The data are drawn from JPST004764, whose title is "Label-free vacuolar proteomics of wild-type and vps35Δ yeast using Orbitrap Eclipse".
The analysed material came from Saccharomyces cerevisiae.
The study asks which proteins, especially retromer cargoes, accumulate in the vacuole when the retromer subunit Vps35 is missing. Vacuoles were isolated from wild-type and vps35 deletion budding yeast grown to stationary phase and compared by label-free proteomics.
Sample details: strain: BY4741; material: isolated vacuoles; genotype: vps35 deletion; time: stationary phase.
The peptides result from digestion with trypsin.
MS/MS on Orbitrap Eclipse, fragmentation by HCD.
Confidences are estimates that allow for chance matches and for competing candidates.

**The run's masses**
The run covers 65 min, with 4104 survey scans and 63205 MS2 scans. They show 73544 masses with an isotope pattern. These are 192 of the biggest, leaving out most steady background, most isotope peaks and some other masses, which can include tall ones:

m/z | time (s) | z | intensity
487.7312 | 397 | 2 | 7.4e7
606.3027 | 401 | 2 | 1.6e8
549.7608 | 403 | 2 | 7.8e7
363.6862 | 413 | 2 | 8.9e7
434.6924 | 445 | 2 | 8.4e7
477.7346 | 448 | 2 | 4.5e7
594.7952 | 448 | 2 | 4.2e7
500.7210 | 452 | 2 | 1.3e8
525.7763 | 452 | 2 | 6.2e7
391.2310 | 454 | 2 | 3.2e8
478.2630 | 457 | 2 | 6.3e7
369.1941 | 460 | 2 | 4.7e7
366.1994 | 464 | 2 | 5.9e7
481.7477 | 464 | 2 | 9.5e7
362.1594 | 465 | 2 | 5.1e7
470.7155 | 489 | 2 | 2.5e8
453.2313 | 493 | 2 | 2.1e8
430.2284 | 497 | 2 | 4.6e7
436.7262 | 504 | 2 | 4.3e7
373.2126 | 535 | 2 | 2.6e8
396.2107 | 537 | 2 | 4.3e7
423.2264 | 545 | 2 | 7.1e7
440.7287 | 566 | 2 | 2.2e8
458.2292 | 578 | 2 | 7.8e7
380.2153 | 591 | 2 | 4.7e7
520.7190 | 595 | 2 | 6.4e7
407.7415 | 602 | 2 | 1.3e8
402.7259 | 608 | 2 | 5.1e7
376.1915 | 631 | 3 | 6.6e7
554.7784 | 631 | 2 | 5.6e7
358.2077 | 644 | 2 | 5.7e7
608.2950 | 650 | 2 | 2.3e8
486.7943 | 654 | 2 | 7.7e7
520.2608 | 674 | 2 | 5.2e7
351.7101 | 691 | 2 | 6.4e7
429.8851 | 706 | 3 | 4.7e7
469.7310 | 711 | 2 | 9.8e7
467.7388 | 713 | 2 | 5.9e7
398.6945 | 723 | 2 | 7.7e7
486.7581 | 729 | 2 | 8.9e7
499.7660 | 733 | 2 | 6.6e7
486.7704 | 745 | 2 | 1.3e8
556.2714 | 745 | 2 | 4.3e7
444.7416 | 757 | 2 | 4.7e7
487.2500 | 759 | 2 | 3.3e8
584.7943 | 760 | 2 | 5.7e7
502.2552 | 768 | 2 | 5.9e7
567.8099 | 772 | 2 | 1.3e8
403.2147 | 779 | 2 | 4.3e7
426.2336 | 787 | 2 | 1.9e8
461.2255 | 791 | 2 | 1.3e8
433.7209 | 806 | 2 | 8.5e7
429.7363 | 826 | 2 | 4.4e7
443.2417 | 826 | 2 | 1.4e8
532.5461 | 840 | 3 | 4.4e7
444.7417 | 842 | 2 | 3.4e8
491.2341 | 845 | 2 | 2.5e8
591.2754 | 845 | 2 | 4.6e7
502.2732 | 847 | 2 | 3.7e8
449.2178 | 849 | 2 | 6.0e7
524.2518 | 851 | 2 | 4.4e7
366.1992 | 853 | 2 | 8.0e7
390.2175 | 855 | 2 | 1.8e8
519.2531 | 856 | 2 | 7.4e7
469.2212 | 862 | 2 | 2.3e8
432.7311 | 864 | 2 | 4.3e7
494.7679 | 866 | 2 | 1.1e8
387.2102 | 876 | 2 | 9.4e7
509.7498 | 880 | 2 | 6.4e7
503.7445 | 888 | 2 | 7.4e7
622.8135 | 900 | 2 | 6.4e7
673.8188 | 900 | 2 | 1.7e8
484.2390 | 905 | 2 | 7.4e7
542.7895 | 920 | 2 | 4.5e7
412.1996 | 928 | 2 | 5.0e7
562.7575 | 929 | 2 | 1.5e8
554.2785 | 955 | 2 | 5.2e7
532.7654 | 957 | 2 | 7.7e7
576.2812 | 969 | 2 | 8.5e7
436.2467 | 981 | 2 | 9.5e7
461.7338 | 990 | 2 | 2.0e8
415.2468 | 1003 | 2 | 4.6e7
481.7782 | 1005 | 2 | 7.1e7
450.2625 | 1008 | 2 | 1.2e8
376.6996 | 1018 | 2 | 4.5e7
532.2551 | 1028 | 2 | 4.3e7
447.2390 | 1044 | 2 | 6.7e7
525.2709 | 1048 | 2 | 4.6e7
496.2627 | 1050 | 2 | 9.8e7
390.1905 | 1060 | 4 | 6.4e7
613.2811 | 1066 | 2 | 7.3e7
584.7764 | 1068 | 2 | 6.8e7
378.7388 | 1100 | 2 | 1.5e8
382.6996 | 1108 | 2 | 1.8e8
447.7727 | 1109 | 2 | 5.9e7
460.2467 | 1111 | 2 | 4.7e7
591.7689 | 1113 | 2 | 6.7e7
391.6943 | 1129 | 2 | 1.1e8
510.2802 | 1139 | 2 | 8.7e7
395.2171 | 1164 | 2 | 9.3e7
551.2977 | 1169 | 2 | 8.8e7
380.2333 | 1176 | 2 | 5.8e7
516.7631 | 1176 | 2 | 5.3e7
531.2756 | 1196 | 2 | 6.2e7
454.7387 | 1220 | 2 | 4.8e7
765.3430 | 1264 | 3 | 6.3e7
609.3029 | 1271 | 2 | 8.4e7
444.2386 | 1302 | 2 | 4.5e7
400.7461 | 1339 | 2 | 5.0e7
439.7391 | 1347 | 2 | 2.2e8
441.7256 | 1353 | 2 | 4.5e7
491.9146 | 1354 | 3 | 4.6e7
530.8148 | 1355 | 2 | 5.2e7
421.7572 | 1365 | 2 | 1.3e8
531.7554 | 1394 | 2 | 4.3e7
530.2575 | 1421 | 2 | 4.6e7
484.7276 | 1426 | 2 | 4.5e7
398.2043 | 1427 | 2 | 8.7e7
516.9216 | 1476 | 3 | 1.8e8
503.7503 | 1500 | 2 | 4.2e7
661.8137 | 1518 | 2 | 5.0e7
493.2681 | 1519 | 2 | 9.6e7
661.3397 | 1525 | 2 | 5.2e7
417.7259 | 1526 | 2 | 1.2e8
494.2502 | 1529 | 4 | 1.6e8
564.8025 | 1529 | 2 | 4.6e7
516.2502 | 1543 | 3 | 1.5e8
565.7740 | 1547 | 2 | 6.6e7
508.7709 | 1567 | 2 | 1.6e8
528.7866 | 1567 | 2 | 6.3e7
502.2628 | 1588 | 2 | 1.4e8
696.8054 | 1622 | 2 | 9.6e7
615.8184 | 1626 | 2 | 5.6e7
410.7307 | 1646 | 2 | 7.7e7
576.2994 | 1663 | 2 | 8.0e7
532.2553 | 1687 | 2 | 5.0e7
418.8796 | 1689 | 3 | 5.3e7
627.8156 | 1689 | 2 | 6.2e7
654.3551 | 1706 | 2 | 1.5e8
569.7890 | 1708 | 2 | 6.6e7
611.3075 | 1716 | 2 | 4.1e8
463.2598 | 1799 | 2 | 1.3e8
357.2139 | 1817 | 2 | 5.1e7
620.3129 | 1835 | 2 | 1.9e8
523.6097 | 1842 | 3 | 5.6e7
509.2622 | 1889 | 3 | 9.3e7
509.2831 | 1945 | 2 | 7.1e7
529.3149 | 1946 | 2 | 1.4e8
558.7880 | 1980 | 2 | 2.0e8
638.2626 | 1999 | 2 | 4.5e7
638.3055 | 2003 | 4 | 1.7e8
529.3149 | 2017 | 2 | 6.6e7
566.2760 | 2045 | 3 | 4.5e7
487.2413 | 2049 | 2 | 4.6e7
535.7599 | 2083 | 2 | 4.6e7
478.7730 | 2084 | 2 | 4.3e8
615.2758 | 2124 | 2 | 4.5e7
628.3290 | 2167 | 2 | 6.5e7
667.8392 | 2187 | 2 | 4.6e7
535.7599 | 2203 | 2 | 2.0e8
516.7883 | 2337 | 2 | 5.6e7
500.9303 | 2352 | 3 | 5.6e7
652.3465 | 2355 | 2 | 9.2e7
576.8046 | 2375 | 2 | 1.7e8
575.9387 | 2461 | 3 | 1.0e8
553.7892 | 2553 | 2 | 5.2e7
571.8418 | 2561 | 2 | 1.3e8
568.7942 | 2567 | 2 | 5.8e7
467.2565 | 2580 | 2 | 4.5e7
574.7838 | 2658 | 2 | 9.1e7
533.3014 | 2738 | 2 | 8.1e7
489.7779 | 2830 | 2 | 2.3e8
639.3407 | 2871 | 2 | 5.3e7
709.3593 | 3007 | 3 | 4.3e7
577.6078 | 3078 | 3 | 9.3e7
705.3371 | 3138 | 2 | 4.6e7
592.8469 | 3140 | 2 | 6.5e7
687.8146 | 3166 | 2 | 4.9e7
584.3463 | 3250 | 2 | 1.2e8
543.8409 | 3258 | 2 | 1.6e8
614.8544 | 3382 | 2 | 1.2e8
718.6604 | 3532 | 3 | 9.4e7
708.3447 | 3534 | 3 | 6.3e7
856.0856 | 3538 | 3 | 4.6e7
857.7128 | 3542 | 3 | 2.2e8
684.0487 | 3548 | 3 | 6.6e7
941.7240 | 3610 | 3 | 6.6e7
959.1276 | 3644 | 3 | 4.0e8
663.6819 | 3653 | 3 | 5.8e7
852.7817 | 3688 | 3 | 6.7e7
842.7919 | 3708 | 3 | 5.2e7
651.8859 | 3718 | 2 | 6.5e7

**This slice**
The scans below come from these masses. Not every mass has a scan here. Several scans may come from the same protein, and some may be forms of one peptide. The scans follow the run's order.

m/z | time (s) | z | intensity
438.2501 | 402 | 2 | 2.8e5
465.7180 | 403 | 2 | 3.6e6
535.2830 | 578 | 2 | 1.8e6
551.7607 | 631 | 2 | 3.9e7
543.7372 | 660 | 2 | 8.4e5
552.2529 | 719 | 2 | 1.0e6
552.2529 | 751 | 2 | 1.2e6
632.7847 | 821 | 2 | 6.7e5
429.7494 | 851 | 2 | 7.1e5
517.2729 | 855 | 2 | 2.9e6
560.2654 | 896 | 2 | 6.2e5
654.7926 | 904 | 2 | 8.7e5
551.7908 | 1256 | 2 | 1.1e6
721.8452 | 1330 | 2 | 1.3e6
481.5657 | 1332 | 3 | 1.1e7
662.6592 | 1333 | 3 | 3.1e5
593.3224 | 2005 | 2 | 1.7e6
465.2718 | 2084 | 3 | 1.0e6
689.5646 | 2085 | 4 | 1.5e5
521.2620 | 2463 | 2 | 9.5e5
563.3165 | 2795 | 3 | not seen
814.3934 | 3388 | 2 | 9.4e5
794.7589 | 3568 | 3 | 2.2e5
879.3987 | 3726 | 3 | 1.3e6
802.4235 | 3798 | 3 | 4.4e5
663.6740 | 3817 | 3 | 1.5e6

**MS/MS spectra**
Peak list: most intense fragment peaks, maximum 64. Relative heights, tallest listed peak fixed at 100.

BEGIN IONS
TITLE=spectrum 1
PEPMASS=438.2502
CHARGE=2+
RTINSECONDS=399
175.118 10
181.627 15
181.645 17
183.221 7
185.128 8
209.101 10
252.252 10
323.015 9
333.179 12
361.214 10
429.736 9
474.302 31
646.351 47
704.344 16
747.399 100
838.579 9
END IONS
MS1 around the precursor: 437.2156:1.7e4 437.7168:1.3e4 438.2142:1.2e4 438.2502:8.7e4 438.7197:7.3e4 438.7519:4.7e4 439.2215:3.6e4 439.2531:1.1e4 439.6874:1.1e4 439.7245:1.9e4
Sequence: KTGDLSVR - 99%
Assigned peaks: 175.12 -> y1, 361.21 -> y3, 429.74 -> parent-NH3^2+, 474.30 -> y4, 646.35 -> y6, 747.40 -> y7

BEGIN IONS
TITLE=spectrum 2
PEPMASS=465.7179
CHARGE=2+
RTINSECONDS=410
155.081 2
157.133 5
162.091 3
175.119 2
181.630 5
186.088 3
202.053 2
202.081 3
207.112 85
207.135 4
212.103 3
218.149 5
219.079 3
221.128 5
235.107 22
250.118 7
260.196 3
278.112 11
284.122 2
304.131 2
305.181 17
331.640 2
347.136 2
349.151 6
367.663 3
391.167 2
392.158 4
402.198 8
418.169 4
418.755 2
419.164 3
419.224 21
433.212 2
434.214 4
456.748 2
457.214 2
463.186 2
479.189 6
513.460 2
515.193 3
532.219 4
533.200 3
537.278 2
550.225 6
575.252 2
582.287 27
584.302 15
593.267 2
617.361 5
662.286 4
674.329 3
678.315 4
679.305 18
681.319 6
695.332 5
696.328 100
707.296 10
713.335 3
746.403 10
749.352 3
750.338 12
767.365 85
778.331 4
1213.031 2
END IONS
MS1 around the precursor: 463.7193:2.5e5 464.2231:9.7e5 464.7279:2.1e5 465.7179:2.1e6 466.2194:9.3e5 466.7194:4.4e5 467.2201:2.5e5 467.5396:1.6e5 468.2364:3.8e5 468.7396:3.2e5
Sequence: YANYNSAK - 99%
Assigned peaks: 186.09 -> AN internal, 202.08 -> NS internal, 207.11 -> a2, 218.15 -> y2, 235.11 -> b2, 250.12 -> NY-CO internal, 278.11 -> NY internal, 305.18 -> y3, 349.15 -> b3, 392.16 -> NYN internal, 402.20 -> y4-NH3, 419.22 -> y4, 479.19 -> NYNS internal, 582.29 -> y5, 678.32 -> y6-H2O, 679.31 -> y6-NH3, 696.33 -> y6, 749.35 -> y7-H2O, 750.34 -> y7-NH3, 767.37 -> y7

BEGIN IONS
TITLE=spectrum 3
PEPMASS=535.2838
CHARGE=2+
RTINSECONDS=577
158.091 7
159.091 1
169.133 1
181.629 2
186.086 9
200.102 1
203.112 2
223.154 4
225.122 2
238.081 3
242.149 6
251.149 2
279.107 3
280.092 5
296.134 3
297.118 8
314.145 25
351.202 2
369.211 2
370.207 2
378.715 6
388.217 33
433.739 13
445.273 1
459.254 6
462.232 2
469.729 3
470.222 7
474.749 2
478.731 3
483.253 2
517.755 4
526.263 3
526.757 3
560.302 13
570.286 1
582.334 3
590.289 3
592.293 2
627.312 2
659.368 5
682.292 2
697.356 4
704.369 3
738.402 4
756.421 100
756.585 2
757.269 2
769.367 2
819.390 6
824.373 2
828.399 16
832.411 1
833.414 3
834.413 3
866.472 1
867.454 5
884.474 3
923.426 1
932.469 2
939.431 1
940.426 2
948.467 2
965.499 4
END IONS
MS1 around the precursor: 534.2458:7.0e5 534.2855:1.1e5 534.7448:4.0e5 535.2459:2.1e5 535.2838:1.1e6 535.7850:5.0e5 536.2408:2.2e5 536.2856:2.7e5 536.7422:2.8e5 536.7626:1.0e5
Sequence: NAQPVTAPGSK - 99%
Assigned peaks: 158.09 -> a2, 186.09 -> b2, 200.10 -> AQ internal, 296.13 -> b3-H2O, 297.12 -> b3-NH3, 314.15 -> b3, 369.21 -> PVTA internal, 370.21 -> y4-H2O, 378.72 -> y8^2+, 388.22 -> y4, 433.74 -> y9-H2O^2+, 459.25 -> y5, 560.30 -> y6, 659.37 -> y7, 756.42 -> y8, 819.39 -> b9-NH3, 866.47 -> y9-H2O, 867.45 -> y9-NH3, 884.47 -> y9

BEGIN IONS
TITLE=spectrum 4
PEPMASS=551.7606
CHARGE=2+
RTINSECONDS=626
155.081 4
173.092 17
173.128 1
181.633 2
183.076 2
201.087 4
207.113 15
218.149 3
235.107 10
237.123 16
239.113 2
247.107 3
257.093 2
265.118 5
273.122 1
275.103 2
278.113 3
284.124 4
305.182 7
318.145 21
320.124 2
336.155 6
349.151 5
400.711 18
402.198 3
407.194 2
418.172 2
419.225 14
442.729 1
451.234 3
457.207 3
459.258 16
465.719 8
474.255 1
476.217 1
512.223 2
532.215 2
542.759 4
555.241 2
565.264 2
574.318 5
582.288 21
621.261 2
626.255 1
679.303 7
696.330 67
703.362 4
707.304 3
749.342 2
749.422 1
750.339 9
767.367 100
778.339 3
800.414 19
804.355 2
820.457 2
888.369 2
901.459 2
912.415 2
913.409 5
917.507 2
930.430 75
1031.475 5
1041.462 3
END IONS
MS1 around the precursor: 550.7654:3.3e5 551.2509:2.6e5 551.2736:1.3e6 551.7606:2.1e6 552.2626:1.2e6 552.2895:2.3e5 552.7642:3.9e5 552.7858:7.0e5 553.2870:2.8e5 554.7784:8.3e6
Relative to scan 2, the neutral mass is about 172.09 Da heavier. Recurring here: that scan's y2, y3, y4, y5, y6 and y7. Shifted by that mass: that scan's b2 to 407.19 (b4 here).
Sequence: ATYANYNSAK - 99%
Assigned peaks: 155.08 -> b2-H2O, 173.09 -> b2, 207.11 -> YA-CO internal, 218.15 -> y2, 235.11 -> YA internal, 237.12 -> TY-CO internal, 247.11 -> TY-H2O internal, 265.12 -> TY internal, 278.11 -> NY internal, 305.18 -> y3, 318.15 -> b3-H2O, 336.16 -> b3, 349.15 -> YAN internal, 402.20 -> y4-NH3, 407.19 -> b4, 419.23 -> y4, 457.21 -> y8-NH3^2+, 465.72 -> y8^2+, 542.76 -> parent-H2O^2+, 565.26 -> y5-NH3, 582.29 -> y5, 679.30 -> y6-NH3, 696.33 -> y6, 750.34 -> y7-NH3, 767.37 -> y7, 912.42 -> y8-H2O, 913.41 -> y8-NH3, 930.43 -> y8, 1031.48 -> y9

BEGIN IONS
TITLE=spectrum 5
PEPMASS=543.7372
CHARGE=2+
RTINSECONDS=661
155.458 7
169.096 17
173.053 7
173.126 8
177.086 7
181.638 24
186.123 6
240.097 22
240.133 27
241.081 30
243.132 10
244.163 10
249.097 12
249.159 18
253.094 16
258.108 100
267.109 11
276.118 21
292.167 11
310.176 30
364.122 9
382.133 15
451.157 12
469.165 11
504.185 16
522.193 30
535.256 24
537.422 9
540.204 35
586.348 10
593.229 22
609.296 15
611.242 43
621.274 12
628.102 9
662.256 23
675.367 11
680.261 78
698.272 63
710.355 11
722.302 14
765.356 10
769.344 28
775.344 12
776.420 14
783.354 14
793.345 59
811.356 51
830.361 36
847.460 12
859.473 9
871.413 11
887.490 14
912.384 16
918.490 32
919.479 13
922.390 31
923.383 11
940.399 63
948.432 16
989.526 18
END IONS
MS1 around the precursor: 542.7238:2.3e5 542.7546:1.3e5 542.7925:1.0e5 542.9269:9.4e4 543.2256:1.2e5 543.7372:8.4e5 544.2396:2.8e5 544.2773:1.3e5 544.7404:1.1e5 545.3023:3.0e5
Sequence: EHDSAASLEQ - 99%
Assigned peaks: 243.13 -> LE internal, 249.10 -> b2-H2O, 253.09 -> HD internal, 258.11 -> y2-H2O, 267.11 -> b2, 276.12 -> y2, 364.12 -> b3-H2O, 382.13 -> b3, 451.16 -> b4-H2O, 469.17 -> b4, 522.19 -> b5-H2O, 540.20 -> b5, 593.23 -> b6-H2O, 611.24 -> b6, 680.26 -> b7-H2O, 698.27 -> b7, 793.35 -> b8-H2O, 811.36 -> b8, 922.39 -> b9-H2O, 940.40 -> b9

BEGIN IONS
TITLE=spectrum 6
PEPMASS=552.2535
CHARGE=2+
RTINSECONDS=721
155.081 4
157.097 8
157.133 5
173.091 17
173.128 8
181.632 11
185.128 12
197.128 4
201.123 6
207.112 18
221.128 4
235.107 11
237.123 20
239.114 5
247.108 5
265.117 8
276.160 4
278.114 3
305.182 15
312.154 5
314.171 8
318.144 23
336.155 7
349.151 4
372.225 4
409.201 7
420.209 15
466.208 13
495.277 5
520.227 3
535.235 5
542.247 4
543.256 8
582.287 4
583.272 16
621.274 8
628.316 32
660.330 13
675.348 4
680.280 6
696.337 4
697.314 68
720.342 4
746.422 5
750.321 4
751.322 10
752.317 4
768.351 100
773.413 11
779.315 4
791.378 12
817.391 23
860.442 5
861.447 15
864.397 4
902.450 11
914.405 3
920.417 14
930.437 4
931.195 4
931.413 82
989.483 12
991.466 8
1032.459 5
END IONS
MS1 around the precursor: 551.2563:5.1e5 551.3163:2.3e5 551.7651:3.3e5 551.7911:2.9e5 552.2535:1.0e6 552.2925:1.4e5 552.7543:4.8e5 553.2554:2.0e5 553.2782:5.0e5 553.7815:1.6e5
Compared with scan 4, the neutral mass is about 0.99 Da heavier. The peaks in common include that scan's b2, b3 and y3. Shifted by that mass: scan 4's y4 to 420.21, y5 to 583.27, y6 to 697.31, y7 to 768.35, y8 to 931.41.
Sequence: ATYANYN[Deamidated]SAK - 99%
Assigned peaks: 155.08 -> b2-H2O, 173.09 -> b2, 201.12 -> y2-NH3, 207.11 -> YA-CO internal, 235.11 -> YA internal, 237.12 -> TY-CO internal, 247.11 -> TY-H2O internal, 265.12 -> TY internal, 278.11 -> NY internal, 305.18 -> y3, 318.14 -> b3-H2O, 336.16 -> b3, 349.15 -> YAN internal, 420.21 -> y4, 466.21 -> y8^2+, 583.27 -> y5, 680.28 -> y6-NH3, 697.31 -> y6, 751.32 -> y7-NH3, 768.35 -> y7, 931.41 -> y8, 1032.46 -> y9

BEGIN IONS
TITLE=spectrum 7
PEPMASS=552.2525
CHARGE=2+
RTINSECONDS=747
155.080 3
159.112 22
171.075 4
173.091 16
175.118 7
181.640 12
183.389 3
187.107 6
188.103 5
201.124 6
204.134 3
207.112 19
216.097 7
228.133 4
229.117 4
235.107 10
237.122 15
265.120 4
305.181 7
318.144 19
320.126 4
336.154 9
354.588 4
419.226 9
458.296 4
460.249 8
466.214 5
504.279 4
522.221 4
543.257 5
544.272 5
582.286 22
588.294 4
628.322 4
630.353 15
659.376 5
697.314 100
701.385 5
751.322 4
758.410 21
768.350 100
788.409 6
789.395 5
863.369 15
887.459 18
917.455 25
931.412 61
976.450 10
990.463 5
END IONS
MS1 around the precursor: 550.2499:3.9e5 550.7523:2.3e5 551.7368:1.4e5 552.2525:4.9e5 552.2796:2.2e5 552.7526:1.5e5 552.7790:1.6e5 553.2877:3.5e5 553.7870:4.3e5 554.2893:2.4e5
The same precursor as scan 6 and at about the same time. A modification may sit on another residue here, which would move the fragments between the two sites. Shared peaks include that scan's b2, b3, y3, y6, y7, y8 and y8^2+.
Sequence: ATYAN[Deamidated]YNSAK - 99%
Assigned peaks: 155.08 -> b2-H2O, 173.09 -> b2, 201.12 -> y2-NH3, 207.11 -> YA-CO internal, 235.11 -> YA internal, 305.18 -> y3, 318.14 -> b3-H2O, 336.15 -> b3, 419.23 -> y4, 466.21 -> y8^2+, 522.22 -> b5, 582.29 -> y5, 697.31 -> y6, 751.32 -> y7-NH3, 768.35 -> y7, 931.41 -> y8

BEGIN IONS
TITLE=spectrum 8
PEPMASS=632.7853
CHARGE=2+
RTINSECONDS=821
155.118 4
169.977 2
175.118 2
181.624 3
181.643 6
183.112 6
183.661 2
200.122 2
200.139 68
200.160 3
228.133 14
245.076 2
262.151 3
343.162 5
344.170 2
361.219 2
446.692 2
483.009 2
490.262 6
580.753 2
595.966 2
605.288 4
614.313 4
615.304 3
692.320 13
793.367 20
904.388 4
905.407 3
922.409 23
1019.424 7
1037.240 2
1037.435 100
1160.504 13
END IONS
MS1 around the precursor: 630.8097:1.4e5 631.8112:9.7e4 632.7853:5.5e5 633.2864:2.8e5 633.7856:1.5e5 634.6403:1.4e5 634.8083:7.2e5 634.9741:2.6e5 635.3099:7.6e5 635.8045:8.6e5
Sequence: NIDETSDEVSR - 99%
Assigned peaks: 175.12 -> y1, 200.14 -> a2, 228.13 -> b2, 245.08 -> DE internal, 262.15 -> y2, 343.16 -> b3, 361.22 -> y3, 490.26 -> y4, 605.29 -> y5, 692.32 -> y6, 793.37 -> y7, 922.41 -> y8, 1019.42 -> y9-H2O, 1037.44 -> y9

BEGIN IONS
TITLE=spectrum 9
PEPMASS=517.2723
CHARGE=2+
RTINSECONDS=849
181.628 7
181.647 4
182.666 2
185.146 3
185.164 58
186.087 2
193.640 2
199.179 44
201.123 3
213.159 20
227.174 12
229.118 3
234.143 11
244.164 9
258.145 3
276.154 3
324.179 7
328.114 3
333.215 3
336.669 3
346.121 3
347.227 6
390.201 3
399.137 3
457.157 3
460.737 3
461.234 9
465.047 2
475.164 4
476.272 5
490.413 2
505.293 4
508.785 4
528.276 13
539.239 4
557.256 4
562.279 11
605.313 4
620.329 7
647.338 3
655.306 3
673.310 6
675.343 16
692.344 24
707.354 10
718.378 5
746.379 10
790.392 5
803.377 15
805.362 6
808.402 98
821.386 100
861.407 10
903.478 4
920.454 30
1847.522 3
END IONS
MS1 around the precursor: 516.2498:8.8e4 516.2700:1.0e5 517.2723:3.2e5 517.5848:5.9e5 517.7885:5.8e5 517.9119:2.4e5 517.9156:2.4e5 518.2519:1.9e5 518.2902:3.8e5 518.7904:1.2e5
Sequence: IVESEELSK - 99%
Assigned peaks: 185.16 -> a2, 201.12 -> LS internal, 213.16 -> b2, 229.12 -> VE internal, 234.14 -> y2, 328.11 -> ESE-H2O internal, 346.12 -> ESE internal, 347.23 -> y3, 460.74 -> y8^2+, 475.16 -> ESEE internal, 476.27 -> y4, 605.31 -> y5, 692.34 -> y6, 803.38 -> y7-H2O, 821.39 -> y7, 920.45 -> y8

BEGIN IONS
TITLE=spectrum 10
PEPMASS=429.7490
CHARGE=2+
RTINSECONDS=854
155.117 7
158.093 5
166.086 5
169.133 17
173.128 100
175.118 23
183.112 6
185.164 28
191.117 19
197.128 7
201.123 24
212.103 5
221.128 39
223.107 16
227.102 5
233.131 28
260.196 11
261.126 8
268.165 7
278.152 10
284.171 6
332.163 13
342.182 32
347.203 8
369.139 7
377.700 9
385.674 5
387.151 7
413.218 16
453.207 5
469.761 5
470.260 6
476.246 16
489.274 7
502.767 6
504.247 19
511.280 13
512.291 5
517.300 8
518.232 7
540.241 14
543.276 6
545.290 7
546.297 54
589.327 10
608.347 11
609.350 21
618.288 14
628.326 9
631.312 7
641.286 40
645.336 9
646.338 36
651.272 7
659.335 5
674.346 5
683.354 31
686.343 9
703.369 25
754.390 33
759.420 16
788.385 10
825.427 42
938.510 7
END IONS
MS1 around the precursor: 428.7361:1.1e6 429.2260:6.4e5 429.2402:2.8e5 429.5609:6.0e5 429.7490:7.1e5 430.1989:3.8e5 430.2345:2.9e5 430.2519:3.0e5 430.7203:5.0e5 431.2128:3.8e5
Sequence: VIEEQLK - 75% / another sequence or form - 25%
Assigned peaks: 185.16 -> a2, 260.20 -> y2, 517.30 -> y4, 628.33 -> y5-H2O, 646.34 -> y5, 759.42 -> y6

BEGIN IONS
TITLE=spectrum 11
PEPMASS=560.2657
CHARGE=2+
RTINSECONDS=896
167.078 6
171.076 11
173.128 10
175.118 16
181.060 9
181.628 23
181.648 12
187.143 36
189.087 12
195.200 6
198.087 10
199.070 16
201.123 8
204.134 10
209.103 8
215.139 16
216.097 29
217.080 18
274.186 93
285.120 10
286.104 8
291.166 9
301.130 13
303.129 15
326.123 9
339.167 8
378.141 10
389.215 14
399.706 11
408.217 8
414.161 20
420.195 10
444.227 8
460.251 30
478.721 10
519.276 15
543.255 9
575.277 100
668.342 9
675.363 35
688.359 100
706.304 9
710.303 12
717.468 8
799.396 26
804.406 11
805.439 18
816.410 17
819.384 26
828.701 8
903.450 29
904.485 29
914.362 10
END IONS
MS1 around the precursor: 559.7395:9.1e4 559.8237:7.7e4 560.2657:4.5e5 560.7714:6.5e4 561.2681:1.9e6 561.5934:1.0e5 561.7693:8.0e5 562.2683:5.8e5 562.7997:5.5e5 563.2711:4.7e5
Sequence: ESSQLDADVR - 99%
Assigned peaks: 175.12 -> y1, 189.09 -> a2, 198.09 -> SQ-H2O internal, 199.07 -> b2-H2O, 216.10 -> SQ internal, 217.08 -> b2, 274.19 -> y2, 285.12 -> SSQ-H2O internal, 286.10 -> b3-H2O, 303.13 -> SSQ internal, 389.22 -> y3, 399.71 -> y7-H2O^2+, 414.16 -> b4-H2O, 460.25 -> y4, 575.28 -> y5, 688.36 -> y6, 799.40 -> y7-NH3, 816.41 -> y7, 903.45 -> y8

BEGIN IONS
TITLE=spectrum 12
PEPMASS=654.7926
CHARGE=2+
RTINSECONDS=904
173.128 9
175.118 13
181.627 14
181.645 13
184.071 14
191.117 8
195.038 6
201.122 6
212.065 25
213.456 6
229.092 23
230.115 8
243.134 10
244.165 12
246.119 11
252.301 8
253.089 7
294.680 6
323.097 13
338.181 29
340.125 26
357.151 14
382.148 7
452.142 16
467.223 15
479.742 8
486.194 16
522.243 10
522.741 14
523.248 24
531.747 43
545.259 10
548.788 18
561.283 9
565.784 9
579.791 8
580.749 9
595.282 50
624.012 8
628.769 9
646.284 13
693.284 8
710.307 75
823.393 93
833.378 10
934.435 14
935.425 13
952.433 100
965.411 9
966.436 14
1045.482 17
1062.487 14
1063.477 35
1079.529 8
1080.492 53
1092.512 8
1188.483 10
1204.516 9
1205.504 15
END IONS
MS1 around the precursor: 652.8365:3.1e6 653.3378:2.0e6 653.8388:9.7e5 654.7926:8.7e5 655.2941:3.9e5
Sequence: NNQELDQEYR - 99%
Assigned peaks: 175.12 -> y1, 212.07 -> b2-NH3, 229.09 -> b2, 243.13 -> EL internal, 338.18 -> y2, 340.13 -> b3-NH3, 357.15 -> b3, 467.22 -> y3, 486.19 -> b4, 531.75 -> y8-H2O^2+, 595.28 -> y4, 646.28 -> parent-NH3^2+, 693.28 -> y5-NH3, 710.31 -> y5, 823.39 -> y6, 952.43 -> y7, 1062.49 -> y8-H2O, 1080.49 -> y8

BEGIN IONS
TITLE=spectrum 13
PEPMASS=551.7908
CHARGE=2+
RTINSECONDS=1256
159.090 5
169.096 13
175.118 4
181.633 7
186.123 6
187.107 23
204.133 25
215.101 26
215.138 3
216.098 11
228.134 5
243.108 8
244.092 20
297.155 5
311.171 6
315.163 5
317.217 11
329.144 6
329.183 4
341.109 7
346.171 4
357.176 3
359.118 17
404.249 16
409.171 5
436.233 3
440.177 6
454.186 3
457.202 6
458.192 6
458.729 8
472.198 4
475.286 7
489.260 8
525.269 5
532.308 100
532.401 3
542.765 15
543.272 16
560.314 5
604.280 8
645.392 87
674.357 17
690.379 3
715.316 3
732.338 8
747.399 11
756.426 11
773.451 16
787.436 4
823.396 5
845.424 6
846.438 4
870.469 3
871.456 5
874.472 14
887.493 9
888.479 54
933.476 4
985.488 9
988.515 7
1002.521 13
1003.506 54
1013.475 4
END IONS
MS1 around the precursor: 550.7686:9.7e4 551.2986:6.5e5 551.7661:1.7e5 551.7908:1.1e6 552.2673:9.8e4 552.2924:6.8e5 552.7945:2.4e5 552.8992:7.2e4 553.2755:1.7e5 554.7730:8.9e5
Sequence: VDN[Deamidated]QIGASIGK - 80% / VDNQIGASIGK as its M+1 isotope - 15%
The extra dalton could be deamidation or an isotope peak.
Assigned peaks (top candidate): 186.12 -> y2-H2O, 187.11 -> a2, 204.13 -> y2, 215.10 -> b2, 216.10 -> GAS internal, 244.09 -> N[Deamidated]Q internal, 317.22 -> y3, 329.18 -> IGAS internal, 357.18 -> N[Deamidated]QI internal, 359.12 -> DN[Deamidated]Q internal, 404.25 -> y4, 436.23 -> y9-NH3^2+, 440.18 -> b4-H2O, 458.19 -> b4, 475.29 -> y5, 532.31 -> y6, 543.27 -> parent-NH3^2+, 645.39 -> y7, 756.43 -> y8-NH3, 773.45 -> y8, 870.47 -> y9-H2O, 871.46 -> y9-NH3, 888.48 -> y9, 985.49 -> y10-H2O, 1003.51 -> y10

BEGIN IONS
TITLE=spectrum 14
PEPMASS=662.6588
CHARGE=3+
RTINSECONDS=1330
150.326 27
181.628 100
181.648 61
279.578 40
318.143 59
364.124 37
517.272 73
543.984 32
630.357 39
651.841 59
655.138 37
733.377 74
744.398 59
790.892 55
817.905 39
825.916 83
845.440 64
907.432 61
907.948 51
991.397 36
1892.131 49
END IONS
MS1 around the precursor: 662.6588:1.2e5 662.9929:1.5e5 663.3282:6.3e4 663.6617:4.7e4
Sequence: ATYANYNSAK[Carbamidomethyl]TNLAAAER - 35% / another sequence or form - 65%
Assigned peaks: 318.14 -> b3-H2O, 517.27 -> y5, 630.36 -> y6, 651.84 -> y12^2+, 733.38 -> y13^2+, 744.40 -> y7, 825.92 -> y15^2+, 845.44 -> y8, 907.43 -> y16^2+

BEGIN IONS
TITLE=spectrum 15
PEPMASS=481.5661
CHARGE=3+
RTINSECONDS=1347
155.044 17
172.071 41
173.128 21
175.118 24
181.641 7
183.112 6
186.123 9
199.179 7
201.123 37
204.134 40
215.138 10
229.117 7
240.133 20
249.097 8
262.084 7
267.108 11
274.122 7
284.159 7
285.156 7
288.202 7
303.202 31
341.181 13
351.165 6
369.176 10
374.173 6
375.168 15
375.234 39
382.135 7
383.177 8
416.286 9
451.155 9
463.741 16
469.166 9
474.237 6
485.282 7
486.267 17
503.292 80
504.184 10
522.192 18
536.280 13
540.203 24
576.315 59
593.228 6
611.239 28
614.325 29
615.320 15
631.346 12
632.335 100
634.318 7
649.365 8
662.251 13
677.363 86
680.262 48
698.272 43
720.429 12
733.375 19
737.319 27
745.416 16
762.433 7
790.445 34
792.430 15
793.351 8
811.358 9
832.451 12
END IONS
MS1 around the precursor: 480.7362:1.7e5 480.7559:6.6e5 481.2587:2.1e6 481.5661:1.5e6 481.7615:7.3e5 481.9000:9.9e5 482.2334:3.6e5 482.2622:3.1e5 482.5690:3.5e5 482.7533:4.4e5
Relative to scan 5, the neutral mass is about 356.22 Da heavier. The peaks in common include that scan's b2, b3, b4, b5, b6, b7 and b8. Moved by the same mass: that scan's y2 to 632.34 (y5 here).
Sequence: EHDSAASLEQSLR - 99%
Assigned peaks: 173.13 -> SL-CO internal, 175.12 -> y1, 183.11 -> SL-H2O internal, 201.12 -> SL internal, 249.10 -> b2-H2O, 267.11 -> b2, 288.20 -> y2, 375.23 -> y3, 382.14 -> b3, 451.16 -> b4-H2O, 469.17 -> b4, 485.28 -> y4-H2O, 486.27 -> y4-NH3, 503.29 -> y4, 522.19 -> b5-H2O, 540.20 -> b5, 593.23 -> b6-H2O, 611.24 -> b6, 614.33 -> y5-H2O, 632.34 -> y5, 680.26 -> b7-H2O, 698.27 -> b7, 745.42 -> y6, 793.35 -> b8-H2O, 811.36 -> b8, 832.45 -> y7
Likely co-fragmented peptide: GNLTC[Carbamidomethyl]IVGK, 2+, precursor 481.26. Ions: 172.07 -> b2, 204.13 -> y2, 285.16 -> b3, 303.20 -> y3, 416.29 -> y4, 576.32 -> y5, 677.36 -> y6, 790.45 -> y7

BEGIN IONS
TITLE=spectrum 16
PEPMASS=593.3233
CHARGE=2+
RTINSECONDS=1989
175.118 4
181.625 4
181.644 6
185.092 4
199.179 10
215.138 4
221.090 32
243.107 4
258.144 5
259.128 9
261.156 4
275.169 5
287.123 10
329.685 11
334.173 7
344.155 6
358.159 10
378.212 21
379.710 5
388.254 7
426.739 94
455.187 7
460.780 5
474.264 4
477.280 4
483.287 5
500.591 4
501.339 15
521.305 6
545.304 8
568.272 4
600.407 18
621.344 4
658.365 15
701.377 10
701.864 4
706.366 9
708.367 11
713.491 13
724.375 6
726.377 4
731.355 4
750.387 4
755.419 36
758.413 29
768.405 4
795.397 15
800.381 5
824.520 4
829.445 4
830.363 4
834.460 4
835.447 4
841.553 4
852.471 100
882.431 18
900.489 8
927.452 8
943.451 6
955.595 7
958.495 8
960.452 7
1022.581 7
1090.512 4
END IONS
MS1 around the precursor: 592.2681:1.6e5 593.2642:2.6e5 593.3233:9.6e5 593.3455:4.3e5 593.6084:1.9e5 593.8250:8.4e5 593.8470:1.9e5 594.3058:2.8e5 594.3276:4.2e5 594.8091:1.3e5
Sequence: YGLPPHFNIK - 99%
Assigned peaks: 221.09 -> b2, 329.69 -> y5^2+, 334.17 -> b3, 378.21 -> y6^2+, 426.74 -> y7^2+, 483.29 -> y8^2+, 521.31 -> y4, 658.37 -> y5, 706.37 -> PPHFNI internal, 755.42 -> y6, 835.45 -> y7-NH3, 852.47 -> y7, 1022.58 -> y9
Likely co-fragmented peptide: ETNQLVLLQK, 2+, precursor 593.35. Ions: 275.17 -> y2, 388.25 -> y3, 501.34 -> y4, 600.41 -> y5, 713.49 -> y6, 841.55 -> y7, 955.60 -> y8

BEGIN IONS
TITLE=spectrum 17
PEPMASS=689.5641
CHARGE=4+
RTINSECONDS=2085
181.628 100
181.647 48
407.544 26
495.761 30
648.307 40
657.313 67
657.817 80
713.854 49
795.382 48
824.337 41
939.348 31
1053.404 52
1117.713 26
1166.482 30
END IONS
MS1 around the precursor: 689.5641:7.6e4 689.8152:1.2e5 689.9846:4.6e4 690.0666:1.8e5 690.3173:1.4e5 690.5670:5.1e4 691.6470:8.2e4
Sequence: EHGPIESQHGLQLYLNDDTDSDGSK - 90%
Assigned peaks: 648.31 -> b12-H2O^2+, 657.31 -> b12^2+, 657.82 -> b12^2+ iso1, 713.85 -> b13^2+, 795.38 -> b14^2+, 824.34 -> y8, 939.35 -> y9, 1053.40 -> y10, 1166.48 -> y11

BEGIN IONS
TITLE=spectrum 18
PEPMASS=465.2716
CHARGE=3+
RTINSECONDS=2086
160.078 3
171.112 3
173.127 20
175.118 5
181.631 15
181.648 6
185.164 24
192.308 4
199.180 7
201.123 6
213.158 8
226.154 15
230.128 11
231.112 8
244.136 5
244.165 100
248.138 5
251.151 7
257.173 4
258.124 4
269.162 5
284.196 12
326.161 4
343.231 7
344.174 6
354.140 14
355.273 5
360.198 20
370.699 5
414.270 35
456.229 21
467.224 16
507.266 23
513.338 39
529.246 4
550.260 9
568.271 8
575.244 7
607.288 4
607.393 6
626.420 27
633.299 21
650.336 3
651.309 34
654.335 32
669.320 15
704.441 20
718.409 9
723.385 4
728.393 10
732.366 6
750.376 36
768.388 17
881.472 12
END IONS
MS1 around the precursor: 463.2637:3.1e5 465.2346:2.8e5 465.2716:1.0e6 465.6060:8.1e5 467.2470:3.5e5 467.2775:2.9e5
Sequence: SEHLTTVLVAVPK - 99%
Assigned peaks: 171.11 -> VA internal, 173.13 -> TV-CO internal, 185.16 -> VL-CO internal, 201.12 -> TV internal, 213.16 -> VL internal, 226.15 -> y2-H2O, 244.17 -> y2, 251.15 -> HL internal, 257.17 -> y5^2+, 284.20 -> LVA internal, 326.16 -> b6-H2O^2+, 343.23 -> y3, 354.14 -> b3, 414.27 -> y4, 467.22 -> b4, 513.34 -> y5, 550.26 -> b5-H2O, 568.27 -> b5, 626.42 -> y6, 651.31 -> b6-H2O, 669.32 -> b6, 750.38 -> b7-H2O, 768.39 -> b7, 881.47 -> b8

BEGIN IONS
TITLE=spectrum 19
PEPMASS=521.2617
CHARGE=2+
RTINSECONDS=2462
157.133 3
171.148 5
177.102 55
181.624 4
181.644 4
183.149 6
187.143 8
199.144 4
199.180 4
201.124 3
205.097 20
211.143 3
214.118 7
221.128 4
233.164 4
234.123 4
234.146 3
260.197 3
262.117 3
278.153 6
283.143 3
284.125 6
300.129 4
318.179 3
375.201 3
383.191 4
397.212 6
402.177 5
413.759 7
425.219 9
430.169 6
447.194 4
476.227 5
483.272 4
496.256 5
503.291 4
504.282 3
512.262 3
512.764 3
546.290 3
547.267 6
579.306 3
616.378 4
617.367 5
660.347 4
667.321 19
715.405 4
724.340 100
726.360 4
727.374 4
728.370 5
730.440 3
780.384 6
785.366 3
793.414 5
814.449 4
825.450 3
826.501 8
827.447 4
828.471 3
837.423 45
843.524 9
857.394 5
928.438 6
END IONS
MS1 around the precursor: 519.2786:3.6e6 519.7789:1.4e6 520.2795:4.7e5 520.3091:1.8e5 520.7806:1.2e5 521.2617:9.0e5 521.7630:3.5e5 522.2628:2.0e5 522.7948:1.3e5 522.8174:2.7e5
Sequence: GFLGGNAFMK - 99%
Assigned peaks: 177.10 -> a2, 205.10 -> b2, 278.15 -> y2, 300.13 -> GGNA internal, 318.18 -> b3, 375.20 -> b4, 425.22 -> y3, 496.26 -> y4, 512.26 -> parent-H2O^2+, 512.76 -> parent-H2O^2+ iso1, 667.32 -> y6, 724.34 -> y7, 837.42 -> y8

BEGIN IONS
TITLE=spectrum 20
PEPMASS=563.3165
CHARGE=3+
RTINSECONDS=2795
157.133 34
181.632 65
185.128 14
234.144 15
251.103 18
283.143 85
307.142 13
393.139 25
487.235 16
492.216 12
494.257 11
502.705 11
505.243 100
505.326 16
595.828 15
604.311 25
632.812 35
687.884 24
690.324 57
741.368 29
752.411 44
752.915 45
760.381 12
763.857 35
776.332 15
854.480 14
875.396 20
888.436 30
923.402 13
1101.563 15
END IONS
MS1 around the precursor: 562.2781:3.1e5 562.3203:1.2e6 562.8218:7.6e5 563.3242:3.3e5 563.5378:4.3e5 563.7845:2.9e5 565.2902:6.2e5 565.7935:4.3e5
Sequence: AIEALFQSRPDILSK - 90%
Assigned peaks: 157.13 -> a2, 185.13 -> b2, 234.14 -> y2, 595.83 -> y10^2+, 687.88 -> y12^2+, 752.41 -> y13^2+, 752.92 -> y13^2+ iso1

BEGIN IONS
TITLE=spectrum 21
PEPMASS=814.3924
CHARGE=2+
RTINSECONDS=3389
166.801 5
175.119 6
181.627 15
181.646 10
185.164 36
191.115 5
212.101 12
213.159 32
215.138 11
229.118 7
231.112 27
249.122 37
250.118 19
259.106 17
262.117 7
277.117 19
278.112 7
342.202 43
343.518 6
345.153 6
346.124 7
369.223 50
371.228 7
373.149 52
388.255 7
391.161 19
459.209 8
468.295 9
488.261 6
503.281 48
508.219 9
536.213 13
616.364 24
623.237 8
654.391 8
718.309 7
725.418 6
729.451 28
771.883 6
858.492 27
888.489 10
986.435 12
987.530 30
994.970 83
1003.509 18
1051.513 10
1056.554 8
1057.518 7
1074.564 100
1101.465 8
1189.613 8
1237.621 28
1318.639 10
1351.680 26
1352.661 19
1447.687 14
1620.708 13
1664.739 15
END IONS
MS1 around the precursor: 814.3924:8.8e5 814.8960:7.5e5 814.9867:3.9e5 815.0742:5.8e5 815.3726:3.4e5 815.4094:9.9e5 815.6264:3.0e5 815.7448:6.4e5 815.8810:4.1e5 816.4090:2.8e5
Sequence: EFNYSEELIDQLK - 99%
Assigned peaks: 229.12 -> ID internal, 249.12 -> a2, 250.12 -> NY-CO internal, 259.11 -> b2-H2O, 262.12 -> FN internal, 277.12 -> b2, 278.11 -> NY internal, 342.20 -> LID internal, 346.12 -> SEE internal, 371.23 -> y3-NH3, 373.15 -> b3-H2O, 388.26 -> y3, 391.16 -> b3, 459.21 -> SEEL internal, 503.28 -> y4, 536.21 -> b4-H2O, 616.36 -> y5, 623.24 -> b5-H2O, 729.45 -> y6, 858.49 -> y7, 987.53 -> y8, 1056.55 -> y9-H2O, 1074.56 -> y9, 1237.62 -> y10, 1351.68 -> y11

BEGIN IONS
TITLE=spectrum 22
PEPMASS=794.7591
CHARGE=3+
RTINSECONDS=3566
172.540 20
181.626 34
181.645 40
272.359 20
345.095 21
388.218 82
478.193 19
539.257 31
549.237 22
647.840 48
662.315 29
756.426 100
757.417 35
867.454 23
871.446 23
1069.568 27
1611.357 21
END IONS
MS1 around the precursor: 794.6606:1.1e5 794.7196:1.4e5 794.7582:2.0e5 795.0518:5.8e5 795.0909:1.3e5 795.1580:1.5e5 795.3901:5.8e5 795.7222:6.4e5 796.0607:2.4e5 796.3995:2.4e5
Sequence: TANDFILISLPQNAQPVTAPGSK - 90%
Assigned peaks: 388.22 -> y4, 539.26 -> PQNAQ internal, 549.24 -> b5, 647.84 -> y13^2+, 662.32 -> b6, 756.43 -> y8, 867.45 -> y9-NH3, 871.45 -> b8-NH3, 1069.57 -> y11

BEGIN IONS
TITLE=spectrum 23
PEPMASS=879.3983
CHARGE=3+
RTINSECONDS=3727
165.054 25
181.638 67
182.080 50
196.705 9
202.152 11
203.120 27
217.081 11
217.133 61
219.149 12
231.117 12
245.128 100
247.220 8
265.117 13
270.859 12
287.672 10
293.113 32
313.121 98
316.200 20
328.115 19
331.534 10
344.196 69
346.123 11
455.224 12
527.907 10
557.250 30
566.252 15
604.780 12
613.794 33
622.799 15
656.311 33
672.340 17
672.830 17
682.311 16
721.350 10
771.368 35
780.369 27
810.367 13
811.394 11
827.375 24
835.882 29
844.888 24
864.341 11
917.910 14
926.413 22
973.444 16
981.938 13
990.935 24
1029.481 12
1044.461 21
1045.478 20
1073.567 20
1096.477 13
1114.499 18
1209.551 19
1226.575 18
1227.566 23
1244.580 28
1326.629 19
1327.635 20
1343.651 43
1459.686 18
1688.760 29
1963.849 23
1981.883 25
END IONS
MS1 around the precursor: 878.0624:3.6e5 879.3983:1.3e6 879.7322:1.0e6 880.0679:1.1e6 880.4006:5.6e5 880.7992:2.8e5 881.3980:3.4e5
Sequence: QDTSLHQYASLVDTEYEPFVMY - 99%
Assigned peaks: 182.08 -> y1, 203.12 -> VM-CO internal, 217.08 -> DT internal, 217.13 -> PF-CO internal, 231.12 -> VM internal, 245.13 -> PF internal, 265.12 -> EY-CO internal, 293.11 -> EY internal, 313.12 -> y2, 328.12 -> b3-NH3, 344.20 -> PFV internal, 346.12 -> DTE internal, 557.25 -> b10-H2O^2+, 566.25 -> b10^2+, 613.79 -> b11-H2O^2+, 622.80 -> b11^2+, 656.31 -> y5, 672.34 -> b12^2+, 682.31 -> b6, 771.37 -> b14-H2O^2+, 780.37 -> b14^2+, 810.37 -> b7, 835.88 -> b15-H2O^2+, 844.89 -> b15^2+, 917.91 -> b16-NH3^2+, 926.41 -> b16^2+, 973.44 -> b8, 981.94 -> b17-H2O^2+, 990.94 -> b17^2+, 1044.46 -> b9, 1226.58 -> b11-H2O, 1227.57 -> b11-NH3, 1244.58 -> b11, 1326.63 -> b12-NH3, 1327.64 -> b12-NH3 iso1, 1343.65 -> b12, 1688.76 -> b15, 1963.85 -> b17-NH3

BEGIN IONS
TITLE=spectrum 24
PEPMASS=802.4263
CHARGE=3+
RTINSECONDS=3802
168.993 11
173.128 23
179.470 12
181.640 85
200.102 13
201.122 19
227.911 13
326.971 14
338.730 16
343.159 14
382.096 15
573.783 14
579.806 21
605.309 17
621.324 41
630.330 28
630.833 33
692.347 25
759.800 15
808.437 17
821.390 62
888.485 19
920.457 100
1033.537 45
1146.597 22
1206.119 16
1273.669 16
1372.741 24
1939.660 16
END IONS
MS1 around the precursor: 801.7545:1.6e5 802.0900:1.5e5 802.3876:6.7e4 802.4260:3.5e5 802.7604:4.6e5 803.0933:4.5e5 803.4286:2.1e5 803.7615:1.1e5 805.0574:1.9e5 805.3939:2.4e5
Sequence: IPEFK[Carboxymethyl]IGSLDTLIVESEELSK - 35% / another sequence or form - 65%
Assigned peaks: 173.13 -> SL-CO internal, 201.12 -> SL internal, 579.81 -> b10^2+, 605.31 -> y5, 621.32 -> b11-H2O^2+, 630.33 -> b11^2+, 630.83 -> b11^2+ iso1, 692.35 -> y6, 821.39 -> y7, 920.46 -> y8, 1033.54 -> y9, 1146.60 -> y20^2+, 1372.74 -> b12

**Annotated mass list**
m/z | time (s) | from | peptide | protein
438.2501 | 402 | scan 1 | KTGDLSVR | VMA5
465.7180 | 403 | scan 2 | YANYNSAK | VMA5
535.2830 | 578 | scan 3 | NAQPVTAPGSK | VMA5
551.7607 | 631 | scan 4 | ATYANYNSAK | VMA5
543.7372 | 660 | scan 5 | EHDSAASLEQ | VMA5
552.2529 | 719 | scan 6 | ATYANYN[Deamidated]SAK | VMA5
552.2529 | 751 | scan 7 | ATYAN[Deamidated]YNSAK | VMA5
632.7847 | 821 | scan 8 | NIDETSDEVSR | SMC4
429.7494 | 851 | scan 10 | VIEEQLK (uncertain) | SMC4, if the peptide is right
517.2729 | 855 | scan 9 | IVESEELSK | VMA5
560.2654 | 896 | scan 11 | ESSQLDADVR | VMA5
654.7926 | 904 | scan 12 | NNQELDQEYR | SMC4
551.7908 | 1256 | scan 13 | VDN[Deamidated]QIGASIGK (uncertain) | VMA5
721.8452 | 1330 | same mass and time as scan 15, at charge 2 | EHDSAASLEQSLR | VMA5
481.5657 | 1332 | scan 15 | EHDSAASLEQSLR | VMA5
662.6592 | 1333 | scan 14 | ATYANYNSAK[Carbamidomethyl]TNLAAAER (only a guess) | VMA5, if the peptide is right
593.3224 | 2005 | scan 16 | YGLPPHFNIK | VMA5
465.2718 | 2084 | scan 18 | SEHLTTVLVAVPK | VMA5
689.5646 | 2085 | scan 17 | EHGPIESQHGLQLYLNDDTDSDGSK | TFC1
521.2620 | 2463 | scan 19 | GFLGGNAFMK | VMA5
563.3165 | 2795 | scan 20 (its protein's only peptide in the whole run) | AIEALFQSRPDILSK | YCG1 (rests on one peptide)
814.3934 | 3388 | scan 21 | EFNYSEELIDQLK | VMA5
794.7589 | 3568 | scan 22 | TANDFILISLPQNAQPVTAPGSK | VMA5
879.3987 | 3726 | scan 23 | QDTSLHQYASLVDTEYEPFVMY | VMA5
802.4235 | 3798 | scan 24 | IPEFK[Carboxymethyl]IGSLDTLIVESEELSK (only a guess) | VMA5, if the peptide is right
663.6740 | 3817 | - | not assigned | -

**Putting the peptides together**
- Scans 1, 2, 3, 4, 5, 6, 7, 9, 11, 13, 15, 16, 18, 19, 21, 22 and 23: 15 peptides of V-type proton ATPase subunit C (VMA5, P31412). These scans cover residues 7-29, 62-81, 137-156, 166-173, 188-200, 259-271, 273-285, 319-328, 349-358 and 367-388 of its 392 residues. Scans 14 and 24 may belong here too.
- Scans 8 and 12: 2 peptides of Structural maintenance of chromosomes protein 4 (SMC4, Q12267). These scans cover residues 1143-1152 and 1176-1186 of its 1418 residues. Scan 10 may belong here too.